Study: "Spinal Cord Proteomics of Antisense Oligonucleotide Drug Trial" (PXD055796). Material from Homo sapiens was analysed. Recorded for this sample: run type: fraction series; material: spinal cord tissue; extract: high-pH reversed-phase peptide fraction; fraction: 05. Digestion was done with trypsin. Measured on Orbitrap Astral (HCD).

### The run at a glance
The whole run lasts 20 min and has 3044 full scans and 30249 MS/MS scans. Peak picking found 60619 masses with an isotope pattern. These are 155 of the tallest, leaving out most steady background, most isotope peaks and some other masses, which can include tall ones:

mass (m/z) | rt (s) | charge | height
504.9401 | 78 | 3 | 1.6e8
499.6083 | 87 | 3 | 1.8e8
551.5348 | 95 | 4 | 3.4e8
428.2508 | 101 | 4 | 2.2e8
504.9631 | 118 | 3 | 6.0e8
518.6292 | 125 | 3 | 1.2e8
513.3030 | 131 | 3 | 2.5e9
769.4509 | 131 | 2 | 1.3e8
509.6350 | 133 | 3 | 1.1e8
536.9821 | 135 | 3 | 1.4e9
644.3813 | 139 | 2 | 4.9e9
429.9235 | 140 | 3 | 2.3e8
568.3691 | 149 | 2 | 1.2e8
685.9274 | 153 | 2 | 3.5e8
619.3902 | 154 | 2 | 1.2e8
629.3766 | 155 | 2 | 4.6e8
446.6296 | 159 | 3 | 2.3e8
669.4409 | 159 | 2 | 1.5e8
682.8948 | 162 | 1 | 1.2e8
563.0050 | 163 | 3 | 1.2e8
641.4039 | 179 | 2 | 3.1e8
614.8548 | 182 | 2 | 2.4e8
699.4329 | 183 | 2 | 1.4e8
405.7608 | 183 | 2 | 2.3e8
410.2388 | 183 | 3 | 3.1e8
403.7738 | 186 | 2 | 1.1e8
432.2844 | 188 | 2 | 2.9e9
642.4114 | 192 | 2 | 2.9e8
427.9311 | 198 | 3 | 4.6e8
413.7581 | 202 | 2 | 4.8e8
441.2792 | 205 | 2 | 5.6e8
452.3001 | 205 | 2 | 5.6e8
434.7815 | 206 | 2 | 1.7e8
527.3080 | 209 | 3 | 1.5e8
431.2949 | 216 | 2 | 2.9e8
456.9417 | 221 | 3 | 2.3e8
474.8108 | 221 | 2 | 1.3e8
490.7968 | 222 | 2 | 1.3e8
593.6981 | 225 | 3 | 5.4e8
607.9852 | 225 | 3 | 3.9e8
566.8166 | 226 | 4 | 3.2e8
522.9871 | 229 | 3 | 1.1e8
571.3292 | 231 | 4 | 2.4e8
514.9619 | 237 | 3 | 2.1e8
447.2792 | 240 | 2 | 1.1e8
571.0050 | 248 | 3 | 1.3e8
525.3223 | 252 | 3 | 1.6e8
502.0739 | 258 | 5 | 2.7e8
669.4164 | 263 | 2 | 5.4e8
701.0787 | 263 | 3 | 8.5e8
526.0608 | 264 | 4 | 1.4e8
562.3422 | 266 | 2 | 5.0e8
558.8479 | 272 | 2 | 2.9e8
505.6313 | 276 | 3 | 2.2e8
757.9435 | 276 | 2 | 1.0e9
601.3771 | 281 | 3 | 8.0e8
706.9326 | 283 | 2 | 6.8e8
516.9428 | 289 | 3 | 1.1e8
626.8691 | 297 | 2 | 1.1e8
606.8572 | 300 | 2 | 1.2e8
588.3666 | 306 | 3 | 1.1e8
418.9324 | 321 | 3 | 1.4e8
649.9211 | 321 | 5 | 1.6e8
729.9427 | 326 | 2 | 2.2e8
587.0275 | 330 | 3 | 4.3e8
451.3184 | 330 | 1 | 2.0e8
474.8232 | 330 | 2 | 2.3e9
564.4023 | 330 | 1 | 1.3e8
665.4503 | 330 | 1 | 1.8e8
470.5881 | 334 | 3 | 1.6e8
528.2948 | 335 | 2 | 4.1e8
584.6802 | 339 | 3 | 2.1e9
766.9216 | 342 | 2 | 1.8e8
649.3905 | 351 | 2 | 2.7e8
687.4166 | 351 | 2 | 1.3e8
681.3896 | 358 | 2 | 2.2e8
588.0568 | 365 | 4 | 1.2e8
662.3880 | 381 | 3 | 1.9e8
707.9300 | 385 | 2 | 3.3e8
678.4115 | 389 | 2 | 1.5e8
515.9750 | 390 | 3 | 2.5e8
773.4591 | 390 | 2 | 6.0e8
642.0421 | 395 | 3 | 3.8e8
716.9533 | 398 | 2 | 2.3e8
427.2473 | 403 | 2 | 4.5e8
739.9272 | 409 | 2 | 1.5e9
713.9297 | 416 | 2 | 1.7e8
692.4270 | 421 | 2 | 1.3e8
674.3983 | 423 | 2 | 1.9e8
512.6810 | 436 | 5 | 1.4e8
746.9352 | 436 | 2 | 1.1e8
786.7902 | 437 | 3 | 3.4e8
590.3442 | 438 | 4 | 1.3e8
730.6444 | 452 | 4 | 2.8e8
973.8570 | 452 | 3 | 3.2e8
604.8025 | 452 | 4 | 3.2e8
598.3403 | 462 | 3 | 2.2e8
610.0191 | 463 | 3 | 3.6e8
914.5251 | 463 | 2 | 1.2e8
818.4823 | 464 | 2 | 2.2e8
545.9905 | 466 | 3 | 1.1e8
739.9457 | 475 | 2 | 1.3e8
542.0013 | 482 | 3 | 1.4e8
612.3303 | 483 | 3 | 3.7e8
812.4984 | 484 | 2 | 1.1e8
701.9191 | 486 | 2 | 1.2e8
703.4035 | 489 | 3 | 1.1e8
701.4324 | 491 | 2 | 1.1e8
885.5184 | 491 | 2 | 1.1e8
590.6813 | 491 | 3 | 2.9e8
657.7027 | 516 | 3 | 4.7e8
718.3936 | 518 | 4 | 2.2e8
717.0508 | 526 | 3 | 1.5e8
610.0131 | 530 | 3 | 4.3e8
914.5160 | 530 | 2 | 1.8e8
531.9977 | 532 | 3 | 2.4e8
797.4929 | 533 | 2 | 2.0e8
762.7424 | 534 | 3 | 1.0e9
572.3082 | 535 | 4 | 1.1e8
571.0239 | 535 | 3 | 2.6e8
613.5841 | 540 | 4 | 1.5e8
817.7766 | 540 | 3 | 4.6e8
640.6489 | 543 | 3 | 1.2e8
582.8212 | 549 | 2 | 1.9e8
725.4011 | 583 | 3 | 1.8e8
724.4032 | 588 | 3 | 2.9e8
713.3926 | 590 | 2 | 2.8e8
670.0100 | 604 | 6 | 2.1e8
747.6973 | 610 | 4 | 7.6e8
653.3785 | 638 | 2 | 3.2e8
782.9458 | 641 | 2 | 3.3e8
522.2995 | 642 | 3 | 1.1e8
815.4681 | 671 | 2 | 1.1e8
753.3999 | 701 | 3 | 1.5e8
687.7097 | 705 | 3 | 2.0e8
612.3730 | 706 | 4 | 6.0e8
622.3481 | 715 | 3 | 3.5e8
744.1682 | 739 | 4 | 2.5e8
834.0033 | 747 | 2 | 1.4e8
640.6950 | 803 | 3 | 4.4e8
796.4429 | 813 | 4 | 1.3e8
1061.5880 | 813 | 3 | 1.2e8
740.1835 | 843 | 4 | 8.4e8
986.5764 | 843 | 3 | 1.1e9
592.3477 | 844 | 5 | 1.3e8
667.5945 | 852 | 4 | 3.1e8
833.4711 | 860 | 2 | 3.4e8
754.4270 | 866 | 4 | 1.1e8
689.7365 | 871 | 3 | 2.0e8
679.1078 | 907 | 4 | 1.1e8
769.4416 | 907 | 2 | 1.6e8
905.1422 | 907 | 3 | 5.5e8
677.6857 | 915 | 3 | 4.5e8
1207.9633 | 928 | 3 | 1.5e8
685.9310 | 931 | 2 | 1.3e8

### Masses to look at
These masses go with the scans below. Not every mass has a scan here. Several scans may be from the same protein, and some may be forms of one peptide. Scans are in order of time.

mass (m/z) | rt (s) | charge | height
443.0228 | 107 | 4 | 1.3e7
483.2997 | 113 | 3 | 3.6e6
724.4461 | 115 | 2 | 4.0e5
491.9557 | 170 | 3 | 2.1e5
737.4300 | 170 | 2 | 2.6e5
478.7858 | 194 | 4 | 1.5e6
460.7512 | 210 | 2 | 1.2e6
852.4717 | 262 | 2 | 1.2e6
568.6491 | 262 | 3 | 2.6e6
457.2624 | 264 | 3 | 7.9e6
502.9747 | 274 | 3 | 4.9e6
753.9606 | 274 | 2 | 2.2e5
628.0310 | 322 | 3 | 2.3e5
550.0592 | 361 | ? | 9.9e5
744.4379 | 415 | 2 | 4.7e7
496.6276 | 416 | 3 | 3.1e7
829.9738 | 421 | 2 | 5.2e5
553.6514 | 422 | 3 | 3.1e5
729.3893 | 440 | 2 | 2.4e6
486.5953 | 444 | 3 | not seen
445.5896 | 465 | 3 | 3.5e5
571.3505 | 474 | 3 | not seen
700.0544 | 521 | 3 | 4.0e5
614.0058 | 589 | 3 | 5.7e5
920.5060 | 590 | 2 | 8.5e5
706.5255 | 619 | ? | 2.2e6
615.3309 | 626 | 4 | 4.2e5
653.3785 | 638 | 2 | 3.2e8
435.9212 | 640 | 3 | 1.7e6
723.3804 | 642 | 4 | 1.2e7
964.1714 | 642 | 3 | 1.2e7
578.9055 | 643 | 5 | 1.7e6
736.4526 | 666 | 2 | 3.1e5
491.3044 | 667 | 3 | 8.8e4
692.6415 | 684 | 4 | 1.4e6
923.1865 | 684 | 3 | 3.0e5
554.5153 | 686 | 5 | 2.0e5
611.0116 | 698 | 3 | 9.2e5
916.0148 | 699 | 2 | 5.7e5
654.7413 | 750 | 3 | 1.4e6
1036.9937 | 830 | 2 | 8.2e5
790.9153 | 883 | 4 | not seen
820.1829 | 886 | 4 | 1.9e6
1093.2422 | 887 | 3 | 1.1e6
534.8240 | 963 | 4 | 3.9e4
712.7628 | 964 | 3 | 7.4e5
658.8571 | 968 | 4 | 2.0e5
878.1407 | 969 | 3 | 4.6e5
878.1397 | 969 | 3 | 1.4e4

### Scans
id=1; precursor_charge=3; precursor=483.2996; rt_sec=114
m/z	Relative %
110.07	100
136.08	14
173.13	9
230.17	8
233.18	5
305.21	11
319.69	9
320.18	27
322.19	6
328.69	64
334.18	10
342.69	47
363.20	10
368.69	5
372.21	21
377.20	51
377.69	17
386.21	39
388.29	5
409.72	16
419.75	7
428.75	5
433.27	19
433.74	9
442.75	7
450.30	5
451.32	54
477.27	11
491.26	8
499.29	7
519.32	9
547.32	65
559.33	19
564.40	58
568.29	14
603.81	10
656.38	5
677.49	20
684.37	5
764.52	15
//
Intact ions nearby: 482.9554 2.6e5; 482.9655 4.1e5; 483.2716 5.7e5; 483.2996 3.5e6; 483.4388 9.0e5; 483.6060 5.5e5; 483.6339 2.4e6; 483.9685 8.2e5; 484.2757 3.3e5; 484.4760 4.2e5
Marked peaks: y1 at 451.32, y2 at 564.40, y3 at 677.49, y4 at 764.52, b1 at 433.27, b2 at 547.32, b3 at 684.37, b3 2+ at 342.69, b4 2+ at 386.21, b5 2+ at 442.75, b6 2+ at 499.29, b3-NH3 2+ at 334.18, b4-H2O 2+ at 377.20, b4-NH3 2+ at 377.69, b5-H2O 2+ at 433.74, a2 at 519.32, a3 at 656.38, H immonium at 110.07, whole tag at 305.21
Peptide call: (tmtpro)-QNHSILK(tmtpro) (99%)

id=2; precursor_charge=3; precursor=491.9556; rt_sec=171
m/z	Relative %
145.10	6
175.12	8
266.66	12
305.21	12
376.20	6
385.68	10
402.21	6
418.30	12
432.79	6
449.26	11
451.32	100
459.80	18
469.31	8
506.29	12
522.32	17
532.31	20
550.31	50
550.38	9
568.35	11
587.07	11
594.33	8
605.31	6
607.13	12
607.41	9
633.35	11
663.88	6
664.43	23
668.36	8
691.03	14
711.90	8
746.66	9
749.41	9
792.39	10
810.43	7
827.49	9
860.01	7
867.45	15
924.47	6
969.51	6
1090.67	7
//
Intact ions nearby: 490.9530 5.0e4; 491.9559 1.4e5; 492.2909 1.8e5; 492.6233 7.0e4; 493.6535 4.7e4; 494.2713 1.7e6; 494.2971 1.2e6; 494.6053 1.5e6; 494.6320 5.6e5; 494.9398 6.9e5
Marked peaks: y1 at 451.32, y2 at 550.38, y3 at 607.41, y4 at 664.43, y5 at 827.49, b2 at 449.26, b3 at 550.31, b5 at 810.43, b6 at 867.45, b7 at 924.47, b3-H2O at 532.31, a3 at 522.32, whole tag at 305.21
Peptide call: (tmtpro)-GSTPYGGVK(tmtpro) (99%)

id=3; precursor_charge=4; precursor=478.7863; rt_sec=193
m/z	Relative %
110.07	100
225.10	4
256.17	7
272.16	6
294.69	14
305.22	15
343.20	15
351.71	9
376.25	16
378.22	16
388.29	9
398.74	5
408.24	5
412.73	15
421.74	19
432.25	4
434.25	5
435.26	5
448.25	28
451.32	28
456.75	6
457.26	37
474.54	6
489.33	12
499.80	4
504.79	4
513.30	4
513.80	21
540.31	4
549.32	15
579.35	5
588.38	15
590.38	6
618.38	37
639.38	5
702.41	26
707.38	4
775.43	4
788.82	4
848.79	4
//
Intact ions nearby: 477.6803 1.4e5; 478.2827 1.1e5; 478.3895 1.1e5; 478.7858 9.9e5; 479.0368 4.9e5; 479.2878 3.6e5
Marked peaks: y1 at 451.32, y2 at 588.38, y2 2+ at 294.69, y3 2+ at 351.71, y8 2+ at 579.35, y9 3+ at 432.25, b1 at 376.25, b2 at 489.33, b3 at 618.38, b4 2+ at 378.22, b5 2+ at 421.74, b6 2+ at 457.26, b7 2+ at 513.80, b8 2+ at 549.32, y3-NH3 2+ at 343.20, y5-NH3 2+ at 435.26, b5-H2O 2+ at 412.73, b6-H2O 2+ at 448.25, b7-H2O 2+ at 504.79, b8-H2O 2+ at 540.31, a3 at 590.38, int HS at 225.10, int ALA at 256.17, int SAL at 272.16, H immonium at 110.07, whole tag at 305.22
Peptide call: (tmtpro)-ALEHSALAINHK(tmtpro) (99%)

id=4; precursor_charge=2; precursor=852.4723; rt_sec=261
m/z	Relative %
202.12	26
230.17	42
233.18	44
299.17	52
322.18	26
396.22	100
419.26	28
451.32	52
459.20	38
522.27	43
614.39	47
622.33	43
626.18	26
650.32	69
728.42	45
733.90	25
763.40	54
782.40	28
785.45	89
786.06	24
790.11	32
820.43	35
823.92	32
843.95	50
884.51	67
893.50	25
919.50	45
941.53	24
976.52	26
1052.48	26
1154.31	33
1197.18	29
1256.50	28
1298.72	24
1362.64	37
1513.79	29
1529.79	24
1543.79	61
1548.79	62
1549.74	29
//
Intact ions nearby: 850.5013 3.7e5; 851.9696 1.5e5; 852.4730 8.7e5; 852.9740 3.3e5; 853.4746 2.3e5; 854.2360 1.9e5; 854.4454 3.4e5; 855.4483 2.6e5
Marked peaks: y1 at 451.32, y2 at 614.39, y3 at 728.42, y4 at 785.45, y5 at 884.51, y6 at 941.53, b2 at 522.27, b3 at 650.32, b4 at 763.40, b5 at 820.43, b6 at 919.50, b7 at 976.52, a3 at 622.33, precursor-NH3 2+ at 843.95, int GQL at 299.17
Peptide call: (tmtpro)-C(cam)GQLGVGNYK(tmtpro) (99%)

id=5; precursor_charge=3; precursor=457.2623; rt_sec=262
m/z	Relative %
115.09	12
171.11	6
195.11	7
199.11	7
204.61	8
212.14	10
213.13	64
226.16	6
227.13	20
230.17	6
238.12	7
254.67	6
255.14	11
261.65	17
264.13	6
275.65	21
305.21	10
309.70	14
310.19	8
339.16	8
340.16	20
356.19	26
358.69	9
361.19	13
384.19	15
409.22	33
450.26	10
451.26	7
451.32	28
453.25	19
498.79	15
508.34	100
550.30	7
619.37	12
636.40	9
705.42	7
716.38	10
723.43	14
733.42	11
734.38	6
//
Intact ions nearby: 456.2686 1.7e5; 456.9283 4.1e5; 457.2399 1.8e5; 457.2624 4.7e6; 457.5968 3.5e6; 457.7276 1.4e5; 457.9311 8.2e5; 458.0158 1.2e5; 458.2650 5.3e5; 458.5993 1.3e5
Marked peaks: none
Peptide call: no confident match

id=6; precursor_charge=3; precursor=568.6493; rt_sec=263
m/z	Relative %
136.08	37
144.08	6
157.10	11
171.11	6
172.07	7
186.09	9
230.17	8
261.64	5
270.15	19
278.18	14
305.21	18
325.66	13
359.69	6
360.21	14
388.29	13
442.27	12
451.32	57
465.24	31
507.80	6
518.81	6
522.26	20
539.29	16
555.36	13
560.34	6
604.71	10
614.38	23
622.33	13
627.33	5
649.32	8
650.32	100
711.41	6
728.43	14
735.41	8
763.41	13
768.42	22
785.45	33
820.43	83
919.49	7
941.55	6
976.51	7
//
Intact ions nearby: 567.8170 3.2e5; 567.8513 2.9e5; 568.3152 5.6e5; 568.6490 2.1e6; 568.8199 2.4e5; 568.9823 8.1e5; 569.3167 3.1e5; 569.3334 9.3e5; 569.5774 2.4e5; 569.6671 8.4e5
The same neutral mass as scan 4, in a different charge state and at about the same time. The peaks in common include that scan's b4, b5, b6, b7, y1, y2, y3 and y4.
Marked peaks: y1 at 451.32, y2 at 614.38, y3 at 728.43, y4 at 785.45, b1 at 465.24, b2 at 522.26, b3 at 650.32, b4 at 763.41, b5 at 820.43, b6 at 919.49, b7 at 976.51, y4-NH3 at 768.42, a3 at 622.33, a4 at 735.41, int GN-CO at 144.08, int GV at 157.10, int LG at 171.11, int GN at 172.07, int GQ at 186.09, Y immonium at 136.08, whole tag at 305.21
Peptide call: (tmtpro)-C(cam)GQLGVGNYK(tmtpro) (99%)

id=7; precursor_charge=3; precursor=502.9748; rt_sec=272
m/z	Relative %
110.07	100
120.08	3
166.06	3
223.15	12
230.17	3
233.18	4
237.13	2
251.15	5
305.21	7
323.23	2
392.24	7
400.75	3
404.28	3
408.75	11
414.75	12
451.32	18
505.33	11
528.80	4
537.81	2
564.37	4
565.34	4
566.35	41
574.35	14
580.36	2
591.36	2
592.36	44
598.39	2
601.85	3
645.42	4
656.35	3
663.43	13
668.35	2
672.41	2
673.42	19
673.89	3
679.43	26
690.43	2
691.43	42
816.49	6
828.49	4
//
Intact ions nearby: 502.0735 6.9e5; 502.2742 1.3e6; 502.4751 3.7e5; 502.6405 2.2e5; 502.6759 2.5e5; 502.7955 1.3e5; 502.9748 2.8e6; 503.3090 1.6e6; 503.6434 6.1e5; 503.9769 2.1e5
Marked peaks: y1 at 451.32, y2 at 566.35, y3 at 679.43, y4 at 816.49, y4 2+ at 408.75, b1 at 392.24, b2 at 505.33, b3 at 592.36, b4 at 691.43, b5 at 828.49, b5 2+ at 414.75, b7 2+ at 528.80, b3-H2O at 574.35, b4-H2O at 673.42, a3 at 564.37, a4 at 663.43, int HI-CO at 223.15, int VH at 237.13, int HI at 251.15, H immonium at 110.07, whole tag at 305.21
Peptide call: (tmtpro)-SLSVHIDK(tmtpro) (99%)

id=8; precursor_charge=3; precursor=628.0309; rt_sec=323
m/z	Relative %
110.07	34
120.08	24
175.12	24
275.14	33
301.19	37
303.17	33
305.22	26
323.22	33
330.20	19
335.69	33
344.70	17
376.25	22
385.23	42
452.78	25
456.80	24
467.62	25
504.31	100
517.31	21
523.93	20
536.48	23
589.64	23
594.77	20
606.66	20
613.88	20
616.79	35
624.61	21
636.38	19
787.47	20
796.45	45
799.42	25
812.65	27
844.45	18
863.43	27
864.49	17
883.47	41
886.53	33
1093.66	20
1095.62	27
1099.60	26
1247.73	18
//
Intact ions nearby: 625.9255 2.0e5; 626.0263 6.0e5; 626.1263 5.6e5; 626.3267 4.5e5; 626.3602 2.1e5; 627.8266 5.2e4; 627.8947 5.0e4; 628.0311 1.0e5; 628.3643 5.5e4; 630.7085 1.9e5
Marked peaks: y1 at 175.12, y5 at 517.31, y8 at 796.45, y9 at 883.47, y11 at 1095.62, b1 at 376.25, b2 at 504.31, b5 at 787.47, b6 at 886.53, H immonium at 110.07, whole tag at 305.22
Peptide call: (tmtpro)-AQPSVVLSAAHTVAAR (99%)

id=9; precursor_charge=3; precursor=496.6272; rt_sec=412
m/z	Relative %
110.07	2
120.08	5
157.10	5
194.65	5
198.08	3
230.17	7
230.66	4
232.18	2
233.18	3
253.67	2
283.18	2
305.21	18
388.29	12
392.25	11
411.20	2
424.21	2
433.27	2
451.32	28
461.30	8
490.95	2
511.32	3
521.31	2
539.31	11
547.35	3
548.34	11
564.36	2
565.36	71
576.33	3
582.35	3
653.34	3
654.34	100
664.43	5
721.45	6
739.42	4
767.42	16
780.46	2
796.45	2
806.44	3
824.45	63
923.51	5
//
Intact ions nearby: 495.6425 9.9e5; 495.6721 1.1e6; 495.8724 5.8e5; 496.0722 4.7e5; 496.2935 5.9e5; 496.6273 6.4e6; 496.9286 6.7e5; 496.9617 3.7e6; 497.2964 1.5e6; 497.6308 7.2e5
Marked peaks: y1 at 451.32, y2 at 565.36, y2 2+ at 283.18, y3 at 664.43, y4 at 721.45, b1 at 392.25, b2 at 539.31, b3 at 654.34, b4 at 767.42, b5 at 824.45, b6 at 923.51, y2-H2O at 547.35, y2-NH3 at 548.34, b2-H2O at 521.31, b5-H2O at 806.44, a2 at 511.32, a4 at 739.42, a5 at 796.45, precursor-NH3 3+ at 490.95, int GV at 157.10, F immonium at 120.08, whole tag at 305.21
Peptide call: (tmtpro)-SFDIGVNK(tmtpro) (99%)

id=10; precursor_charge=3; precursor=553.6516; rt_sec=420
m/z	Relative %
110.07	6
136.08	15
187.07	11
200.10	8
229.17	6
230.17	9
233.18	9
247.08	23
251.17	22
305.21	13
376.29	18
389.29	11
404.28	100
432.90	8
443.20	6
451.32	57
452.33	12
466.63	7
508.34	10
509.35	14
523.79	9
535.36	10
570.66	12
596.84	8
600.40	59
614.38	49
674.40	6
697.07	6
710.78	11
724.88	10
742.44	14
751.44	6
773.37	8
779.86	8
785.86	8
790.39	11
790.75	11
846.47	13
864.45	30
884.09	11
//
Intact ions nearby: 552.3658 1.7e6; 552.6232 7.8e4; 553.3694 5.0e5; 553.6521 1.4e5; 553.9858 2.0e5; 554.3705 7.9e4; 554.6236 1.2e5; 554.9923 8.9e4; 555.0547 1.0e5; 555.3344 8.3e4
Marked peaks: y1 at 451.32, y2 at 614.38, y3 at 742.44, b1 at 404.28, b3 at 600.40, b5 at 846.47, a1 at 376.29, int DA at 187.07, int AQ at 200.10, int MD at 247.08, int PVMD at 443.20, Y immonium at 136.08, whole tag at 305.21
Peptide call: (tmtpro)-VPVMDAQYK(tmtpro) (99%)

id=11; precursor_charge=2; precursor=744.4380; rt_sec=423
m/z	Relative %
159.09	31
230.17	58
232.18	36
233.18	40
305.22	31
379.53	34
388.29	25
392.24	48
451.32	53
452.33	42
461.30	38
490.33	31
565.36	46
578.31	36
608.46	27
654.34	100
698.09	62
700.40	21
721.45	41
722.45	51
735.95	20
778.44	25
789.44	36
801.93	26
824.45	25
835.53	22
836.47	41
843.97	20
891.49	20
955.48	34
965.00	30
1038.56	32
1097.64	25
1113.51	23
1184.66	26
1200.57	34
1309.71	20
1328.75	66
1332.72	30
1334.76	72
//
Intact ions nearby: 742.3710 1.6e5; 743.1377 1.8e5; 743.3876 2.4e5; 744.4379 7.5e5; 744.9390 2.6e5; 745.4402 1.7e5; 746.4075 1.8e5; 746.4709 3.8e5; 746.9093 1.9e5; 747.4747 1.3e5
The same neutral mass as scan 9, at another charge and at about the same time. Shared peaks include that scan's b1, b3, b5, y1, y2 and y4.
Marked peaks: y1 at 451.32, y2 at 565.36, y4 at 721.45, b1 at 392.24, b3 at 654.34, b5 at 824.45, whole tag at 305.22
Peptide call: (tmtpro)-SFDIGVNK(tmtpro) (99%)

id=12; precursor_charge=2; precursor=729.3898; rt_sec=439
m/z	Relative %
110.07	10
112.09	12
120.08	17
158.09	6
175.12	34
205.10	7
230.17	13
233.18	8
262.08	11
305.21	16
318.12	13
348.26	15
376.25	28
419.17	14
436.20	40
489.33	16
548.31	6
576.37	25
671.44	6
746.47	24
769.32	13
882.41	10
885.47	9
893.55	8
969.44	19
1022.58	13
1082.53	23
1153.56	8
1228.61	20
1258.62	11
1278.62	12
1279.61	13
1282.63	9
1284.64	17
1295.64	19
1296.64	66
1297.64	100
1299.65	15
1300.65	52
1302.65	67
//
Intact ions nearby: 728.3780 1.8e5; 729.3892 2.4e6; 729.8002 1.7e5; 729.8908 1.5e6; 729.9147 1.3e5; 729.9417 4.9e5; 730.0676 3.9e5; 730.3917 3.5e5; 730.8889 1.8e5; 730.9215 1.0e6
Marked peaks: y1 at 175.12, y3 at 436.20, y6 at 769.32, y7 at 882.41, y8 at 969.44, y9 at 1082.53, b1 at 376.25, b2 at 489.33, b3 at 576.37, b5 at 746.47, b6 at 893.55, b7 at 1022.58, y1-NH3 at 158.09, y2-NH3 at 318.12, y3-NH3 at 419.17, b4-H2O at 671.44, a1 at 348.26, R-NH3 immonium at 112.09, F immonium at 120.08, whole tag at 305.21
Peptide call: (tmtpro)-ALSIGFETC(cam)R (99%)

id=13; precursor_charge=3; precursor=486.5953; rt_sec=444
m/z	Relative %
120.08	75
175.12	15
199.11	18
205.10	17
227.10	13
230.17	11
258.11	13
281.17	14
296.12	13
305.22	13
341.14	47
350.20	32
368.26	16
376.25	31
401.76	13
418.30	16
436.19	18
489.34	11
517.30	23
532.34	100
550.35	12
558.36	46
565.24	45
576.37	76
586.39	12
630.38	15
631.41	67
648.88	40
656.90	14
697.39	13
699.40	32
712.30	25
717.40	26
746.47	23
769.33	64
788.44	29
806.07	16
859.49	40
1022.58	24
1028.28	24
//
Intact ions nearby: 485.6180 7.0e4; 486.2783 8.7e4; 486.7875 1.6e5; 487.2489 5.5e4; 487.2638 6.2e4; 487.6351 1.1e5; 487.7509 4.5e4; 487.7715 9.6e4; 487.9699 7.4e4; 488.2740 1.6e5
Same neutral mass as scan 12, in a different charge state and at about the same time. Recurring here: that scan's b1, b2, b3, b5, b7, y1, y3 and y6.
Marked peaks: y1 at 175.12, y3 at 436.19, y4 at 565.24, y5 at 712.30, y6 at 769.33, b1 at 376.25, b2 at 489.34, b3 at 576.37, b5 at 746.47, b7 at 1022.58, F immonium at 120.08
Peptide call: (tmtpro)-ALSIGFETC(cam)R (99%)

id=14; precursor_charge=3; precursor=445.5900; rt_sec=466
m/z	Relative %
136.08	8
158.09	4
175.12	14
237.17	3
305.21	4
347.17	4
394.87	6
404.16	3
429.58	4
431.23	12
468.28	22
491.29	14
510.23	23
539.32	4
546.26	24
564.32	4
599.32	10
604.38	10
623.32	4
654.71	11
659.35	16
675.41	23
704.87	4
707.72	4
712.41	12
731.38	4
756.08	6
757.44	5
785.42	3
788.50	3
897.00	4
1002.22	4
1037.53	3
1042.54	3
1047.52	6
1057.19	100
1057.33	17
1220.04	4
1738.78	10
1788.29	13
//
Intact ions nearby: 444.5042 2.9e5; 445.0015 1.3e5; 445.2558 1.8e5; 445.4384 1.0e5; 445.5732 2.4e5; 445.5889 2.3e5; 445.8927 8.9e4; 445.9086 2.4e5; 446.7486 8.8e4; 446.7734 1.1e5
Marked peaks: y1 at 175.12, y4 at 431.23, y5 at 546.26, y6 at 659.35, b1 at 491.29, b2 at 604.38, b3 at 675.41, b4 at 788.50, y1-NH3 at 158.09, whole tag at 305.21
Peptide call: (tmtpro)-WLAIDANAR with an M+1 precursor (99%)

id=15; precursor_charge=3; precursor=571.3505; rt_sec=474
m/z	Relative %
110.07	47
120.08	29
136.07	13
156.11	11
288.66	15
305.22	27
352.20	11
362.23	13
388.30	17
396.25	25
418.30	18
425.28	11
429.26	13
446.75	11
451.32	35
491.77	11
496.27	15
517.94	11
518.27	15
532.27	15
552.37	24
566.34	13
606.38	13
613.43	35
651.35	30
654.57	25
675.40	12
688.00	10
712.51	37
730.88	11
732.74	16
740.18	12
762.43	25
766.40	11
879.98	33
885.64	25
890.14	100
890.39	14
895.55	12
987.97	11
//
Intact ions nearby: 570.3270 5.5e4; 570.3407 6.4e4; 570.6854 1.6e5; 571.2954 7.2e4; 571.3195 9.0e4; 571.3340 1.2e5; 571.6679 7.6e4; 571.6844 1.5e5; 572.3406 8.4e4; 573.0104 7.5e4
Marked peaks: y5 at 613.43, y6 at 712.51, y7 2+ at 425.28, b1 at 362.23, b5 at 762.43, b7-H2O 2+ at 491.77, H immonium at 110.07
Peptide call: (tmtpro)-GIASETHVVLILR (90%)

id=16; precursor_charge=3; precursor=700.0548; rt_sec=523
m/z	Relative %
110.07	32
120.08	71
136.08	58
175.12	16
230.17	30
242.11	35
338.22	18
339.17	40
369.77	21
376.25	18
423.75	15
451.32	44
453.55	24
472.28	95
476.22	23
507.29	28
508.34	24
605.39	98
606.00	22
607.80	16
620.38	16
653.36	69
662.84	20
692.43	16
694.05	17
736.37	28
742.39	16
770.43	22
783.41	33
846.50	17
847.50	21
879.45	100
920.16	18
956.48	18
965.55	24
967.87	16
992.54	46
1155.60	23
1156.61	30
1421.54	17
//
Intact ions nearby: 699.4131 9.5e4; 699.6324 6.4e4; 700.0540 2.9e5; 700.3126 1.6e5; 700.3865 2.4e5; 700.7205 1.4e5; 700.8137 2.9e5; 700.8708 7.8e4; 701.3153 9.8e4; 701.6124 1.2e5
Marked peaks: y1 at 451.32, y2 at 508.34, y3 at 605.39, y4 at 692.43, y6 at 846.50, y6 2+ at 423.75, y7 2+ at 472.28, b1 at 376.25, b2 at 507.29, b3 at 620.38, b6 at 879.45, b7 at 992.54, b8 at 1155.60, precursor-H2O 3+ at 694.05, int PGS at 242.11, int PPGS at 339.17, Y immonium at 136.08, b8 iso1 at 1156.61
Peptide call: (tmtpro)-AMLDSGIYPPGSPGK(tmtpro) (99%)

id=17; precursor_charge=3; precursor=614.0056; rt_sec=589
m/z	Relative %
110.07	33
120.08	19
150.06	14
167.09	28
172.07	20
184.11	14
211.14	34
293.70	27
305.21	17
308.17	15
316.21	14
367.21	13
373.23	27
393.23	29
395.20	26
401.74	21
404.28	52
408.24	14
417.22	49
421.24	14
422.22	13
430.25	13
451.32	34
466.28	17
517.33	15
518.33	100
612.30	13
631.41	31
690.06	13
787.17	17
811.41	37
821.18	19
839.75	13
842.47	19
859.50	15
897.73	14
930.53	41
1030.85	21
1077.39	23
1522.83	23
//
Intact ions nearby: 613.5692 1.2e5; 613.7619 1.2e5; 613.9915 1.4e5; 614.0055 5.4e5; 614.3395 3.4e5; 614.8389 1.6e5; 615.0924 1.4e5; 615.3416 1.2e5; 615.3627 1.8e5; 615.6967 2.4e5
Marked peaks: y1 at 150.06, y4 at 417.22, y8 at 811.41, b1 at 404.28, b2 at 518.33, b3 at 631.41, b6 at 859.50, b7 at 930.53, b6-NH3 at 842.47, int NG at 172.07, int PI at 211.14, int LGH at 308.17, int SLGH at 395.20, H immonium at 110.07, whole tag at 305.21
Peptide call: (tmtpro)-VNINGGAVSLGHPIGM (99%)

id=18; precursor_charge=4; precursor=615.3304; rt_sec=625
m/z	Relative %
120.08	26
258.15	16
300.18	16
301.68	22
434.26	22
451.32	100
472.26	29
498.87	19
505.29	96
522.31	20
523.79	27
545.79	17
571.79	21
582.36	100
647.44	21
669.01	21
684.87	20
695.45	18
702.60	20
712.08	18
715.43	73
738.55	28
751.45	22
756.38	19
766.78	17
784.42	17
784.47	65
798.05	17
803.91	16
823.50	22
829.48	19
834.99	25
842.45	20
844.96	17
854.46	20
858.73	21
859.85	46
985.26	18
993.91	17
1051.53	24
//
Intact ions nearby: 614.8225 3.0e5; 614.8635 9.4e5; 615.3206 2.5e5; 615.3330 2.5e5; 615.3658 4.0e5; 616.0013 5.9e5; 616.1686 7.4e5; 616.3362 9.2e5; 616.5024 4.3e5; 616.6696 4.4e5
Marked peaks: y1 at 451.32, y2 at 582.36, y3 at 695.45, y4 at 823.50, y9 2+ at 684.87, b1 at 434.26, b2 at 505.29, b4 at 715.43, b5 at 829.48, int SVA at 258.15, F immonium at 120.08
Peptide call: (tmtpro)-EAPLNNFSVAQC(cam)QLMK(tmtpro) (99%)

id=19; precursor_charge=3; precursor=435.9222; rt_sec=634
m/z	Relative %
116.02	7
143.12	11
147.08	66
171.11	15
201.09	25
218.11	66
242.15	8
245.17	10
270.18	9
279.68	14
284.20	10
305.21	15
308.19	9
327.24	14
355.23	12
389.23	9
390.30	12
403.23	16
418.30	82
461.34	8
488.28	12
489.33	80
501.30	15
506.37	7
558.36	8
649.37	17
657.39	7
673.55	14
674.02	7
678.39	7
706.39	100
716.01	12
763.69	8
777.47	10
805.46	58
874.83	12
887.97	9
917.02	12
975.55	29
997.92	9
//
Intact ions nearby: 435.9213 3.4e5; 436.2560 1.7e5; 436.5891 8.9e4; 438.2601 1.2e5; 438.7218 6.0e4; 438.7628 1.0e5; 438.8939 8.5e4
Marked peaks: y1 at 147.08, y2 at 218.11, y5 at 501.30, y7 at 657.39, b1 at 418.30, b2 at 489.33, b3 at 649.37, b4 at 706.39, b5 at 805.46, b7 at 975.55, y2-NH3 at 201.09, a1 at 390.30, a2 at 461.34, a4 at 678.39, int IG-CO at 143.12, int IG at 171.11, int GIA at 242.15, int GVI at 270.18, int IGI at 284.20, int IGIA at 355.23, whole tag at 305.21
Peptide call: (tmtpro)-LAC(cam)GVIGIAQ (99%)

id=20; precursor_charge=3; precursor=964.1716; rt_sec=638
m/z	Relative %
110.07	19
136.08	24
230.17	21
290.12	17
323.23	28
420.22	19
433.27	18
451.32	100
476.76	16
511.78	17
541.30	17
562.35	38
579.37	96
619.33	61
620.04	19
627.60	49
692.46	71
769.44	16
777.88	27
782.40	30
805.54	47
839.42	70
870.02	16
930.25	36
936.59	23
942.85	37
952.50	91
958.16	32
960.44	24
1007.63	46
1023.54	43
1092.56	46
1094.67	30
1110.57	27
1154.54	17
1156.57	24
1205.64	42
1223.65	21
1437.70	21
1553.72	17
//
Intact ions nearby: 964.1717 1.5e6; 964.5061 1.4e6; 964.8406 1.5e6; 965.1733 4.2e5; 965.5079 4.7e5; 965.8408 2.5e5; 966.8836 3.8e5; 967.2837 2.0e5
Marked peaks: y1 at 451.32, y2 at 579.37, y3 at 692.46, y4 at 805.54, y5 at 936.59, y6 at 1007.63, y7 at 1094.67, b1 at 433.27, b3 at 619.33, b4 at 782.40, b5 at 839.42, b6 at 952.50, b7 at 1023.54, b8 at 1110.57, b9 at 1223.65, y2-NH3 at 562.35, b8-H2O at 1092.56, b9-H2O at 1205.64, precursor-H2O 3+ at 958.16, int SAM at 290.12, Y immonium at 136.08
Peptide call: (tmtpro)-QGEYGLASIC(cam)NGGGGASAMLIQK(tmtpro) (99%)

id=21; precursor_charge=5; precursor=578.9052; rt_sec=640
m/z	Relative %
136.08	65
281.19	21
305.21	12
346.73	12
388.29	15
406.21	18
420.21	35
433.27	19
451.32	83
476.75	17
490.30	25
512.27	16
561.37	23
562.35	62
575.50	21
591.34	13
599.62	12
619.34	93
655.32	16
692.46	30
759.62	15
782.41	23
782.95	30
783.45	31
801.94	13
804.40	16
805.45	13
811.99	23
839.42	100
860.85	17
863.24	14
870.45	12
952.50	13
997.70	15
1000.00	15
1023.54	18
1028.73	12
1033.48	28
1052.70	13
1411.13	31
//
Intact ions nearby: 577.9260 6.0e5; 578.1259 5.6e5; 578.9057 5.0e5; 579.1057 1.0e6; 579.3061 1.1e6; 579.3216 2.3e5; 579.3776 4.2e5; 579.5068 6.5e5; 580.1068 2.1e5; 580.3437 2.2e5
The same neutral mass as scan 20, in a different charge state and at about the same time. Recurring here: scan 20's b1, b3, b4, b5, b6, b7, y1 and y3.
Marked peaks: y1 at 451.32, y3 at 692.46, y3 2+ at 346.73, b1 at 433.27, b2 at 490.30, b3 at 619.34, b4 at 782.41, b5 at 839.42, b6 at 952.50, b7 at 1023.54, y2-H2O at 561.37, y2-NH3 at 562.35, a3 at 591.34, precursor-NH3 5+ at 575.50, Y immonium at 136.08, whole tag at 305.21
Peptide call: (tmtpro)-QGEYGLASIC(cam)NGGGGASAMLIQK(tmtpro) (90%)

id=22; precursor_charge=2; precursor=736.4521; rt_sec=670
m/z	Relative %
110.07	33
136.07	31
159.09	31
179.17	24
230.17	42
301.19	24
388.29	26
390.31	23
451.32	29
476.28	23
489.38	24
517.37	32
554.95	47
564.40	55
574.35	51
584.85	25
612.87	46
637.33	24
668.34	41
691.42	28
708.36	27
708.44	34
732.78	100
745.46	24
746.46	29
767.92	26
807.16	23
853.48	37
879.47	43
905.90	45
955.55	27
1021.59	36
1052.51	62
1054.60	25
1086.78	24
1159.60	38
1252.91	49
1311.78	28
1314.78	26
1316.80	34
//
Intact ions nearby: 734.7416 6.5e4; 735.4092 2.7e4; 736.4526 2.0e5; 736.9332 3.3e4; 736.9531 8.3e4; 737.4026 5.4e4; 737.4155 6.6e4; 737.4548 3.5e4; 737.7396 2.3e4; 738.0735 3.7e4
Marked peaks: y1 at 451.32, y2 at 564.40, y5 at 955.55, y6 at 1054.60, b2 at 517.37, b6 at 1021.59, a1 at 390.31, a2 at 489.38
Peptide call: (tmtpro)-LVEFDLK(tmtpro) (90%)

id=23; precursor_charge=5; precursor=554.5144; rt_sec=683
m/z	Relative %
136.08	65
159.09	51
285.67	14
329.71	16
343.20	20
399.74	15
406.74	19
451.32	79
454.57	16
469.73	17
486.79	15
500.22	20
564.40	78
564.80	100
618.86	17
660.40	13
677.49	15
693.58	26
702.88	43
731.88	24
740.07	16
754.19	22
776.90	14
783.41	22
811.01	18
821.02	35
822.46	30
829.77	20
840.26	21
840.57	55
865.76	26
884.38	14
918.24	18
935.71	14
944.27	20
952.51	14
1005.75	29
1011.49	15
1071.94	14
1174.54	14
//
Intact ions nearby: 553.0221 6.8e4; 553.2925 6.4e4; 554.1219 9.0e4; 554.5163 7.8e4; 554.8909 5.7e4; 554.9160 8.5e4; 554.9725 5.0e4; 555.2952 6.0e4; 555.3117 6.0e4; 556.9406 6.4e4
Marked peaks: y1 at 451.32, y2 at 564.40, y3 at 677.49, b4 2+ at 343.20, b5 2+ at 399.74, b9 2+ at 564.80, b11 2+ at 702.88, Y immonium at 136.08
Peptide call: (tmtpro)-VGSHITGGDIYGIVSENSLIK(tmtpro) with an M+1 precursor (90%)

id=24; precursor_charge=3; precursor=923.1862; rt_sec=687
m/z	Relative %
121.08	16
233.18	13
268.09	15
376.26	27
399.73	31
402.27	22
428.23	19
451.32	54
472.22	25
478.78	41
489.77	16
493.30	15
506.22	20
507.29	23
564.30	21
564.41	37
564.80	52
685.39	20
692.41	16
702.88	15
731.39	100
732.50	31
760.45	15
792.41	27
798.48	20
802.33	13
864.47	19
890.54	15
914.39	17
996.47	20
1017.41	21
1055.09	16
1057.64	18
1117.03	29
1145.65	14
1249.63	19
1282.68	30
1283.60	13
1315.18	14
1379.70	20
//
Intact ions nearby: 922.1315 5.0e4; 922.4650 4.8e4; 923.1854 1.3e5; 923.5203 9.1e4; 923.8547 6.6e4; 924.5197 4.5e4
Marked peaks: y1 at 451.32, y2 at 564.41, b4 at 685.39, b5 at 798.48, b7 2+ at 478.78, b8 2+ at 507.29, b9 2+ at 564.80, b11 2+ at 702.88, b12 2+ at 731.39
Peptide call: (tmtpro)-VGSHITGGDIYGIVSENSLIK(tmtpro) (90%)

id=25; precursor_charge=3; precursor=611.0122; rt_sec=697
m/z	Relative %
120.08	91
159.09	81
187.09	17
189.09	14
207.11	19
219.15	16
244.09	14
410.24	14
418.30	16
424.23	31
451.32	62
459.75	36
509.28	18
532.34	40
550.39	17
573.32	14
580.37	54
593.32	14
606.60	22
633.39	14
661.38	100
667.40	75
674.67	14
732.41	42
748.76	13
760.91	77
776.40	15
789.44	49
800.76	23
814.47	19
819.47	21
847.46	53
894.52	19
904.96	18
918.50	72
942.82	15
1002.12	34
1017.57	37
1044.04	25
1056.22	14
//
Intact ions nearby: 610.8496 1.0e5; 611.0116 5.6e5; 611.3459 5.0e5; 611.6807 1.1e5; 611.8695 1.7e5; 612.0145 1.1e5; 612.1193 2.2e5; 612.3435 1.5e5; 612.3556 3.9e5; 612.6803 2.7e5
Marked peaks: y1 at 451.32, y2 at 580.37, y3 at 667.40, y4 at 814.47, b1 at 418.30, b2 at 532.34, b3 at 661.38, b4 at 847.46, b5 at 918.50, b6 at 1017.57, a3 at 633.39, a4 at 819.47, int NE at 244.09, F immonium at 120.08, W immonium at 159.09
Peptide call: (tmtpro)-LNEWAVFSEK(tmtpro) (99%)

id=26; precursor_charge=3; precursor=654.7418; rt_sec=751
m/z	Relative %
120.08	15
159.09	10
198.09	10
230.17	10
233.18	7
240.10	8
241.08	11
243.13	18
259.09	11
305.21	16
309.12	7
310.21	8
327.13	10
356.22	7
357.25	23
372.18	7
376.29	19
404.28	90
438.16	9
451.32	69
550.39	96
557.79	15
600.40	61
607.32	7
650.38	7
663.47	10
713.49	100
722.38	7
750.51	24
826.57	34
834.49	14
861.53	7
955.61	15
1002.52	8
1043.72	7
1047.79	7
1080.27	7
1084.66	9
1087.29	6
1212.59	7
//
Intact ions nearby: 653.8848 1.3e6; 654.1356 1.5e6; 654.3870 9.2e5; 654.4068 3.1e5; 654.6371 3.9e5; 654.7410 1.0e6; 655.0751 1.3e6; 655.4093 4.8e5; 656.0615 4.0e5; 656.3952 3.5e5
Marked peaks: y1 at 451.32, y2 at 550.39, y3 at 663.47, y4 at 750.51, b1 at 404.28, b3 at 600.40, b4 at 713.49, b5 at 826.57, b6 at 955.61, b7 at 1084.66, y5-NH3 at 861.53, a1 at 376.29, int EE-H2O at 241.08, int LE at 243.13, int EE at 259.09, int PVL at 310.21, int LLE at 356.22, int LEE at 372.18, whole tag at 305.21
Peptide call: (tmtpro)-VPVLLEEQSIVK(tmtpro) (99%)

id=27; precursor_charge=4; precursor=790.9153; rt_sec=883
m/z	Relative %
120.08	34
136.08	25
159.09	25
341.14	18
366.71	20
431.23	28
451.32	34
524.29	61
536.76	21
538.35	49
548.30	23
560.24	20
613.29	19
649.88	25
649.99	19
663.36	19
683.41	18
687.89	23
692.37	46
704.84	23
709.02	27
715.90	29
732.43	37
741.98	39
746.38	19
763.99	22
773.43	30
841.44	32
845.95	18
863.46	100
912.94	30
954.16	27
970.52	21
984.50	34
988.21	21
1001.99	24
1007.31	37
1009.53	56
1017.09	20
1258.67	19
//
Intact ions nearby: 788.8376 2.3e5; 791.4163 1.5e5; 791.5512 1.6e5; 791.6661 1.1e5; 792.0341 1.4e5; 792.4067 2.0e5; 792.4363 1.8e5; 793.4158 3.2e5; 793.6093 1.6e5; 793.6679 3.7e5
Marked peaks: y1 at 451.32, y2 at 538.35, y5 at 841.44, y7 at 1009.53, y15 2+ at 970.52, b4 at 732.43, b5 at 863.46, Y immonium at 136.08
Peptide call: (tmtpro)-QEGLMIASSLLNEGYLQPAGDMSK(tmtpro) (90%)

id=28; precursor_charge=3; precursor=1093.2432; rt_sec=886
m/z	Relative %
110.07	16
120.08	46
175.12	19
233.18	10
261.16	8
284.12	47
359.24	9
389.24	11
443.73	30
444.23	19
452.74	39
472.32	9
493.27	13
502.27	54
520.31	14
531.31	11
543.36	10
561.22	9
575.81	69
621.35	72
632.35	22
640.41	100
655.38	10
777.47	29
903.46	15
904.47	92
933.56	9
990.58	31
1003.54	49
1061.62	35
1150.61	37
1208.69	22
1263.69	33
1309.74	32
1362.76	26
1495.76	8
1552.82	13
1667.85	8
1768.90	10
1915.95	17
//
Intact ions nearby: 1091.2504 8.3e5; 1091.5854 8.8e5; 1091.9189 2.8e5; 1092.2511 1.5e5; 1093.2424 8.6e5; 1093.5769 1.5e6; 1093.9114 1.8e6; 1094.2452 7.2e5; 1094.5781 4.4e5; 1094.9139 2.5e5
Marked peaks: y1 at 175.12, y3 at 359.24, y4 at 472.32, y5 at 543.36, y6 at 640.41, y7 at 777.47, y7 2+ at 389.24, y9 at 933.56, y10 at 990.58, y11 at 1061.62, y11 2+ at 531.31, y12 at 1208.69, y13 at 1309.74, y13 2+ at 655.38, y15 at 1552.82, y16 at 1667.85, y17 at 1768.90, y18 at 1915.95, b2 at 520.31, b3 at 621.35, b6 at 904.47, b7 at 1003.54, b8 at 1150.61, b9 at 1263.69, b10 at 1362.76, b26 2+ at 1495.76, int FI at 261.16, int PAD at 284.12, H immonium at 110.07, F immonium at 120.08
Peptide call: (tmtpro)-TNTPADVFIVFTDNETFAGGVHPAIALR (99%)

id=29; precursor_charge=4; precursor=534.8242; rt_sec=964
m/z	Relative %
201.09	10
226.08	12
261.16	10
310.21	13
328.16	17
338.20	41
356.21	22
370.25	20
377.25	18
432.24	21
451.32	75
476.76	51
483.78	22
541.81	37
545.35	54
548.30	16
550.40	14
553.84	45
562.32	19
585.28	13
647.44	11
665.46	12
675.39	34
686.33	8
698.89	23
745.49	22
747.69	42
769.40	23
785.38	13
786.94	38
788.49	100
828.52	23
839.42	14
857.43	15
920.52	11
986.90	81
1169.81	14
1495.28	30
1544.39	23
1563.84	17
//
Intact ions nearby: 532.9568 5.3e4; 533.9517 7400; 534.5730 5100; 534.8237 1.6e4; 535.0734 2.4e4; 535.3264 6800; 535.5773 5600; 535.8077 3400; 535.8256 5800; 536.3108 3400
Marked peaks: y1 at 451.32, y3 at 665.46, y7 2+ at 553.84, b3 at 562.32, b4 at 675.39, b5 at 788.49, y3-H2O at 647.44
Peptide call: (tmtpro)-GEALLELVQDVTLK(tmtpro) (90%)

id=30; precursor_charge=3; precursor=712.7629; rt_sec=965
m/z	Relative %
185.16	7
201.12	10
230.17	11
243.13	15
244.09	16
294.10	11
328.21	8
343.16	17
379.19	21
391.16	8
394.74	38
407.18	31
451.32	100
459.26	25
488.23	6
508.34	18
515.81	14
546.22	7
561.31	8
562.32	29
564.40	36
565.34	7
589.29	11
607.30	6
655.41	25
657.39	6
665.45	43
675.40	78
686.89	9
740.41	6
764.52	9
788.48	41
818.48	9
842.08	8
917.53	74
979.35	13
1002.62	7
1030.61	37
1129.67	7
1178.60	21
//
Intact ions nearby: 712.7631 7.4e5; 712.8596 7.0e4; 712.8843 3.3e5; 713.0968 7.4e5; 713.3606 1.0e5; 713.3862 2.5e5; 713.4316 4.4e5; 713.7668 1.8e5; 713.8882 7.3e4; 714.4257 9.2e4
The same neutral mass as scan 29, at another charge and at about the same time. The peaks in common include that scan's b3, b4, b5, y1 and y3.
Marked peaks: y1 at 451.32, y2 at 564.40, y3 at 665.45, y4 at 764.52, b3 at 562.32, b4 at 675.40, b5 at 788.48, b6 at 917.53, b7 at 1030.61, b8 at 1129.67, b4-H2O at 657.39, int VT at 201.12, int LE at 243.13, int QD at 244.09, int VQD at 343.16
Peptide call: (tmtpro)-GEALLELVQDVTLK(tmtpro) (99%)

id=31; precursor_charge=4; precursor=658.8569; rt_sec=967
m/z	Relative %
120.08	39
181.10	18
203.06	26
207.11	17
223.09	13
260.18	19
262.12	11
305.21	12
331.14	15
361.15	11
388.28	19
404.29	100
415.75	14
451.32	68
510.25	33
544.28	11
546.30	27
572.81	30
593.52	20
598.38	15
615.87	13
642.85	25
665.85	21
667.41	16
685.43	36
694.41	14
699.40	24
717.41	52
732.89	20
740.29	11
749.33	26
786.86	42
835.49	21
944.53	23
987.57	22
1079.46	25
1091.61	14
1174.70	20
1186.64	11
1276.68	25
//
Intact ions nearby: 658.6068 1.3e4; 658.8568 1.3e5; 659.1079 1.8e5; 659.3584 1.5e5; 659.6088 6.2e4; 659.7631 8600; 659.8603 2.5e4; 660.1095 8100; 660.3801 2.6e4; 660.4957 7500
Marked peaks: y1 at 451.32, y2 at 598.38, y3 at 685.43, y8 at 1186.64, b1 at 404.29, b4 at 717.41, b6 at 944.53, b7 at 1091.61, b9 at 1276.68, y3-H2O at 667.41, b4-H2O at 699.40, int SD at 203.06, int NF at 262.12, F immonium at 120.08, whole tag at 305.21
Peptide call: (tmtpro)-VPTDINFANAVSDALDSFK(tmtpro) (99%)

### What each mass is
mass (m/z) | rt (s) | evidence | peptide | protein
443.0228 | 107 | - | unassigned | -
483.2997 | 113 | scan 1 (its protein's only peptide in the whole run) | (tmtpro)-QNHSILK(tmtpro) | BAG5 (rests on one peptide)
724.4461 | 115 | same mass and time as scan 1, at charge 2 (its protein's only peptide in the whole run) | (tmtpro)-QNHSILK(tmtpro) | BAG5 (rests on one peptide)
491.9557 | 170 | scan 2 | (tmtpro)-GSTPYGGVK(tmtpro) | ACAT1
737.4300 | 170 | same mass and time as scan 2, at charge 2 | (tmtpro)-GSTPYGGVK(tmtpro) | ACAT1
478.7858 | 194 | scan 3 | (tmtpro)-ALEHSALAINHK(tmtpro) | CTPS2 (or a close relative)
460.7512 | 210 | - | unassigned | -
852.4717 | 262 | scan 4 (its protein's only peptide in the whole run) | (tmtpro)-C(cam)GQLGVGNYK(tmtpro) | NEK9 (rests on one peptide)
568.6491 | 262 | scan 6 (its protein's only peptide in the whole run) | (tmtpro)-C(cam)GQLGVGNYK(tmtpro) | NEK9 (rests on one peptide)
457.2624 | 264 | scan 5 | unassigned | -
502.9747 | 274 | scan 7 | (tmtpro)-SLSVHIDK(tmtpro) | SNTA1
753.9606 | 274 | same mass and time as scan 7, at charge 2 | (tmtpro)-SLSVHIDK(tmtpro) | SNTA1
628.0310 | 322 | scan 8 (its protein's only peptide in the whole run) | (tmtpro)-AQPSVVLSAAHTVAAR | PNPLA6 (rests on one peptide)
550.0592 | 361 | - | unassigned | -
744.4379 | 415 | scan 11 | (tmtpro)-SFDIGVNK(tmtpro) | ENPP6
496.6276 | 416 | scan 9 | (tmtpro)-SFDIGVNK(tmtpro) | ENPP6
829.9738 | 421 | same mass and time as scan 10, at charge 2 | (tmtpro)-VPVMDAQYK(tmtpro) | SYNE1
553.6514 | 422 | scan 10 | (tmtpro)-VPVMDAQYK(tmtpro) | SYNE1
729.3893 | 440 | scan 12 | (tmtpro)-ALSIGFETC(cam)R | CD44
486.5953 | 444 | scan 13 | (tmtpro)-ALSIGFETC(cam)R | CD44
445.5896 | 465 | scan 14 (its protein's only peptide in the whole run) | (tmtpro)-WLAIDANAR with an M+1 precursor | KPNB1 (rests on one peptide)
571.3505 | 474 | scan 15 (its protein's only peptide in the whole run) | (tmtpro)-GIASETHVVLILR | NOS1 (rests on one peptide)
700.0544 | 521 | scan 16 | (tmtpro)-AMLDSGIYPPGSPGK(tmtpro) | SNAPIN
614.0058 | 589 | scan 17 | (tmtpro)-VNINGGAVSLGHPIGM | ACAT1
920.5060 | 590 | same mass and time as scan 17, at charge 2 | (tmtpro)-VNINGGAVSLGHPIGM | ACAT1
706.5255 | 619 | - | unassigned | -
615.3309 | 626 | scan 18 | (tmtpro)-EAPLNNFSVAQC(cam)QLMK(tmtpro) | AKT1
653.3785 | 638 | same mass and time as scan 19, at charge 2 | (tmtpro)-LAC(cam)GVIGIAQ | SOD1
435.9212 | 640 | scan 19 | (tmtpro)-LAC(cam)GVIGIAQ | SOD1
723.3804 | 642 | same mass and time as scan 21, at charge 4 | (tmtpro)-QGEYGLASIC(cam)NGGGGASAMLIQK(tmtpro) | ACAT1
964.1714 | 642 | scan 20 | (tmtpro)-QGEYGLASIC(cam)NGGGGASAMLIQK(tmtpro) | ACAT1
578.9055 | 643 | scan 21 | (tmtpro)-QGEYGLASIC(cam)NGGGGASAMLIQK(tmtpro) | ACAT1
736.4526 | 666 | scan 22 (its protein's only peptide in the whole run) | (tmtpro)-LVEFDLK(tmtpro) | FARS2 (rests on one peptide)
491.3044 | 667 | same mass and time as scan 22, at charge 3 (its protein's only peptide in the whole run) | (tmtpro)-LVEFDLK(tmtpro) | FARS2 (rests on one peptide)
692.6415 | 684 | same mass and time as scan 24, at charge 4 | (tmtpro)-VGSHITGGDIYGIVSENSLIK(tmtpro) | ATP6V1A
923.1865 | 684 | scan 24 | (tmtpro)-VGSHITGGDIYGIVSENSLIK(tmtpro) | ATP6V1A
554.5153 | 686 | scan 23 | (tmtpro)-VGSHITGGDIYGIVSENSLIK(tmtpro) with an M+1 precursor | ATP6V1A
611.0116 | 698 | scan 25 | (tmtpro)-LNEWAVFSEK(tmtpro) | SYNE1
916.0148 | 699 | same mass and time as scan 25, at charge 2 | (tmtpro)-LNEWAVFSEK(tmtpro) | SYNE1
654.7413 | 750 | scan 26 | (tmtpro)-VPVLLEEQSIVK(tmtpro) | CTPS2
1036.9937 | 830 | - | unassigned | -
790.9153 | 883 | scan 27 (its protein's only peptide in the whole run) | (tmtpro)-QEGLMIASSLLNEGYLQPAGDMSK(tmtpro) | PLEK (rests on one peptide)
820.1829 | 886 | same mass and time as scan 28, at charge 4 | (tmtpro)-TNTPADVFIVFTDNETFAGGVHPAIALR | RO60
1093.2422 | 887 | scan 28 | (tmtpro)-TNTPADVFIVFTDNETFAGGVHPAIALR | RO60
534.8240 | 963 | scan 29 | (tmtpro)-GEALLELVQDVTLK(tmtpro) | SYNE1
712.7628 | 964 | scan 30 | (tmtpro)-GEALLELVQDVTLK(tmtpro) | SYNE1
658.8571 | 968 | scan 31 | (tmtpro)-VPTDINFANAVSDALDSFK(tmtpro) | ENPP6
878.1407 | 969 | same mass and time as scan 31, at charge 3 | (tmtpro)-VPTDINFANAVSDALDSFK(tmtpro) | ENPP6
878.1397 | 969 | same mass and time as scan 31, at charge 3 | (tmtpro)-VPTDINFANAVSDALDSFK(tmtpro) | ENPP6

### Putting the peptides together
- Scans 2, 17, 20 and 21: 3 peptides of Acetyl-CoA acetyltransferase, mitochondrial (ACAT1, P24752). These scans cover residues 166-174, 374-389 and 404-426 of its 427 residues.
- Scans 3 and 26: 2 peptides of CTP synthase 2 (CTPS2, Q9NRF8). These scans cover residues 253-264 and 320-331 of its 586 residues. 1 of the peptides could also come from a close relative.
- Scans 9, 11 and 31: 2 peptides of Glycerophosphocholine cholinephosphodiesterase ENPP6 (ENPP6, Q6UWR7). These scans cover residues 102-109 and 160-178 of its 440 residues.
- Scans 10, 25, 29 and 30: 3 peptides of Nesprin-1 (SYNE1, Q8NF91). These scans cover residues 756-764, 3880-3893 and 7779-7788 of its 8797 residues.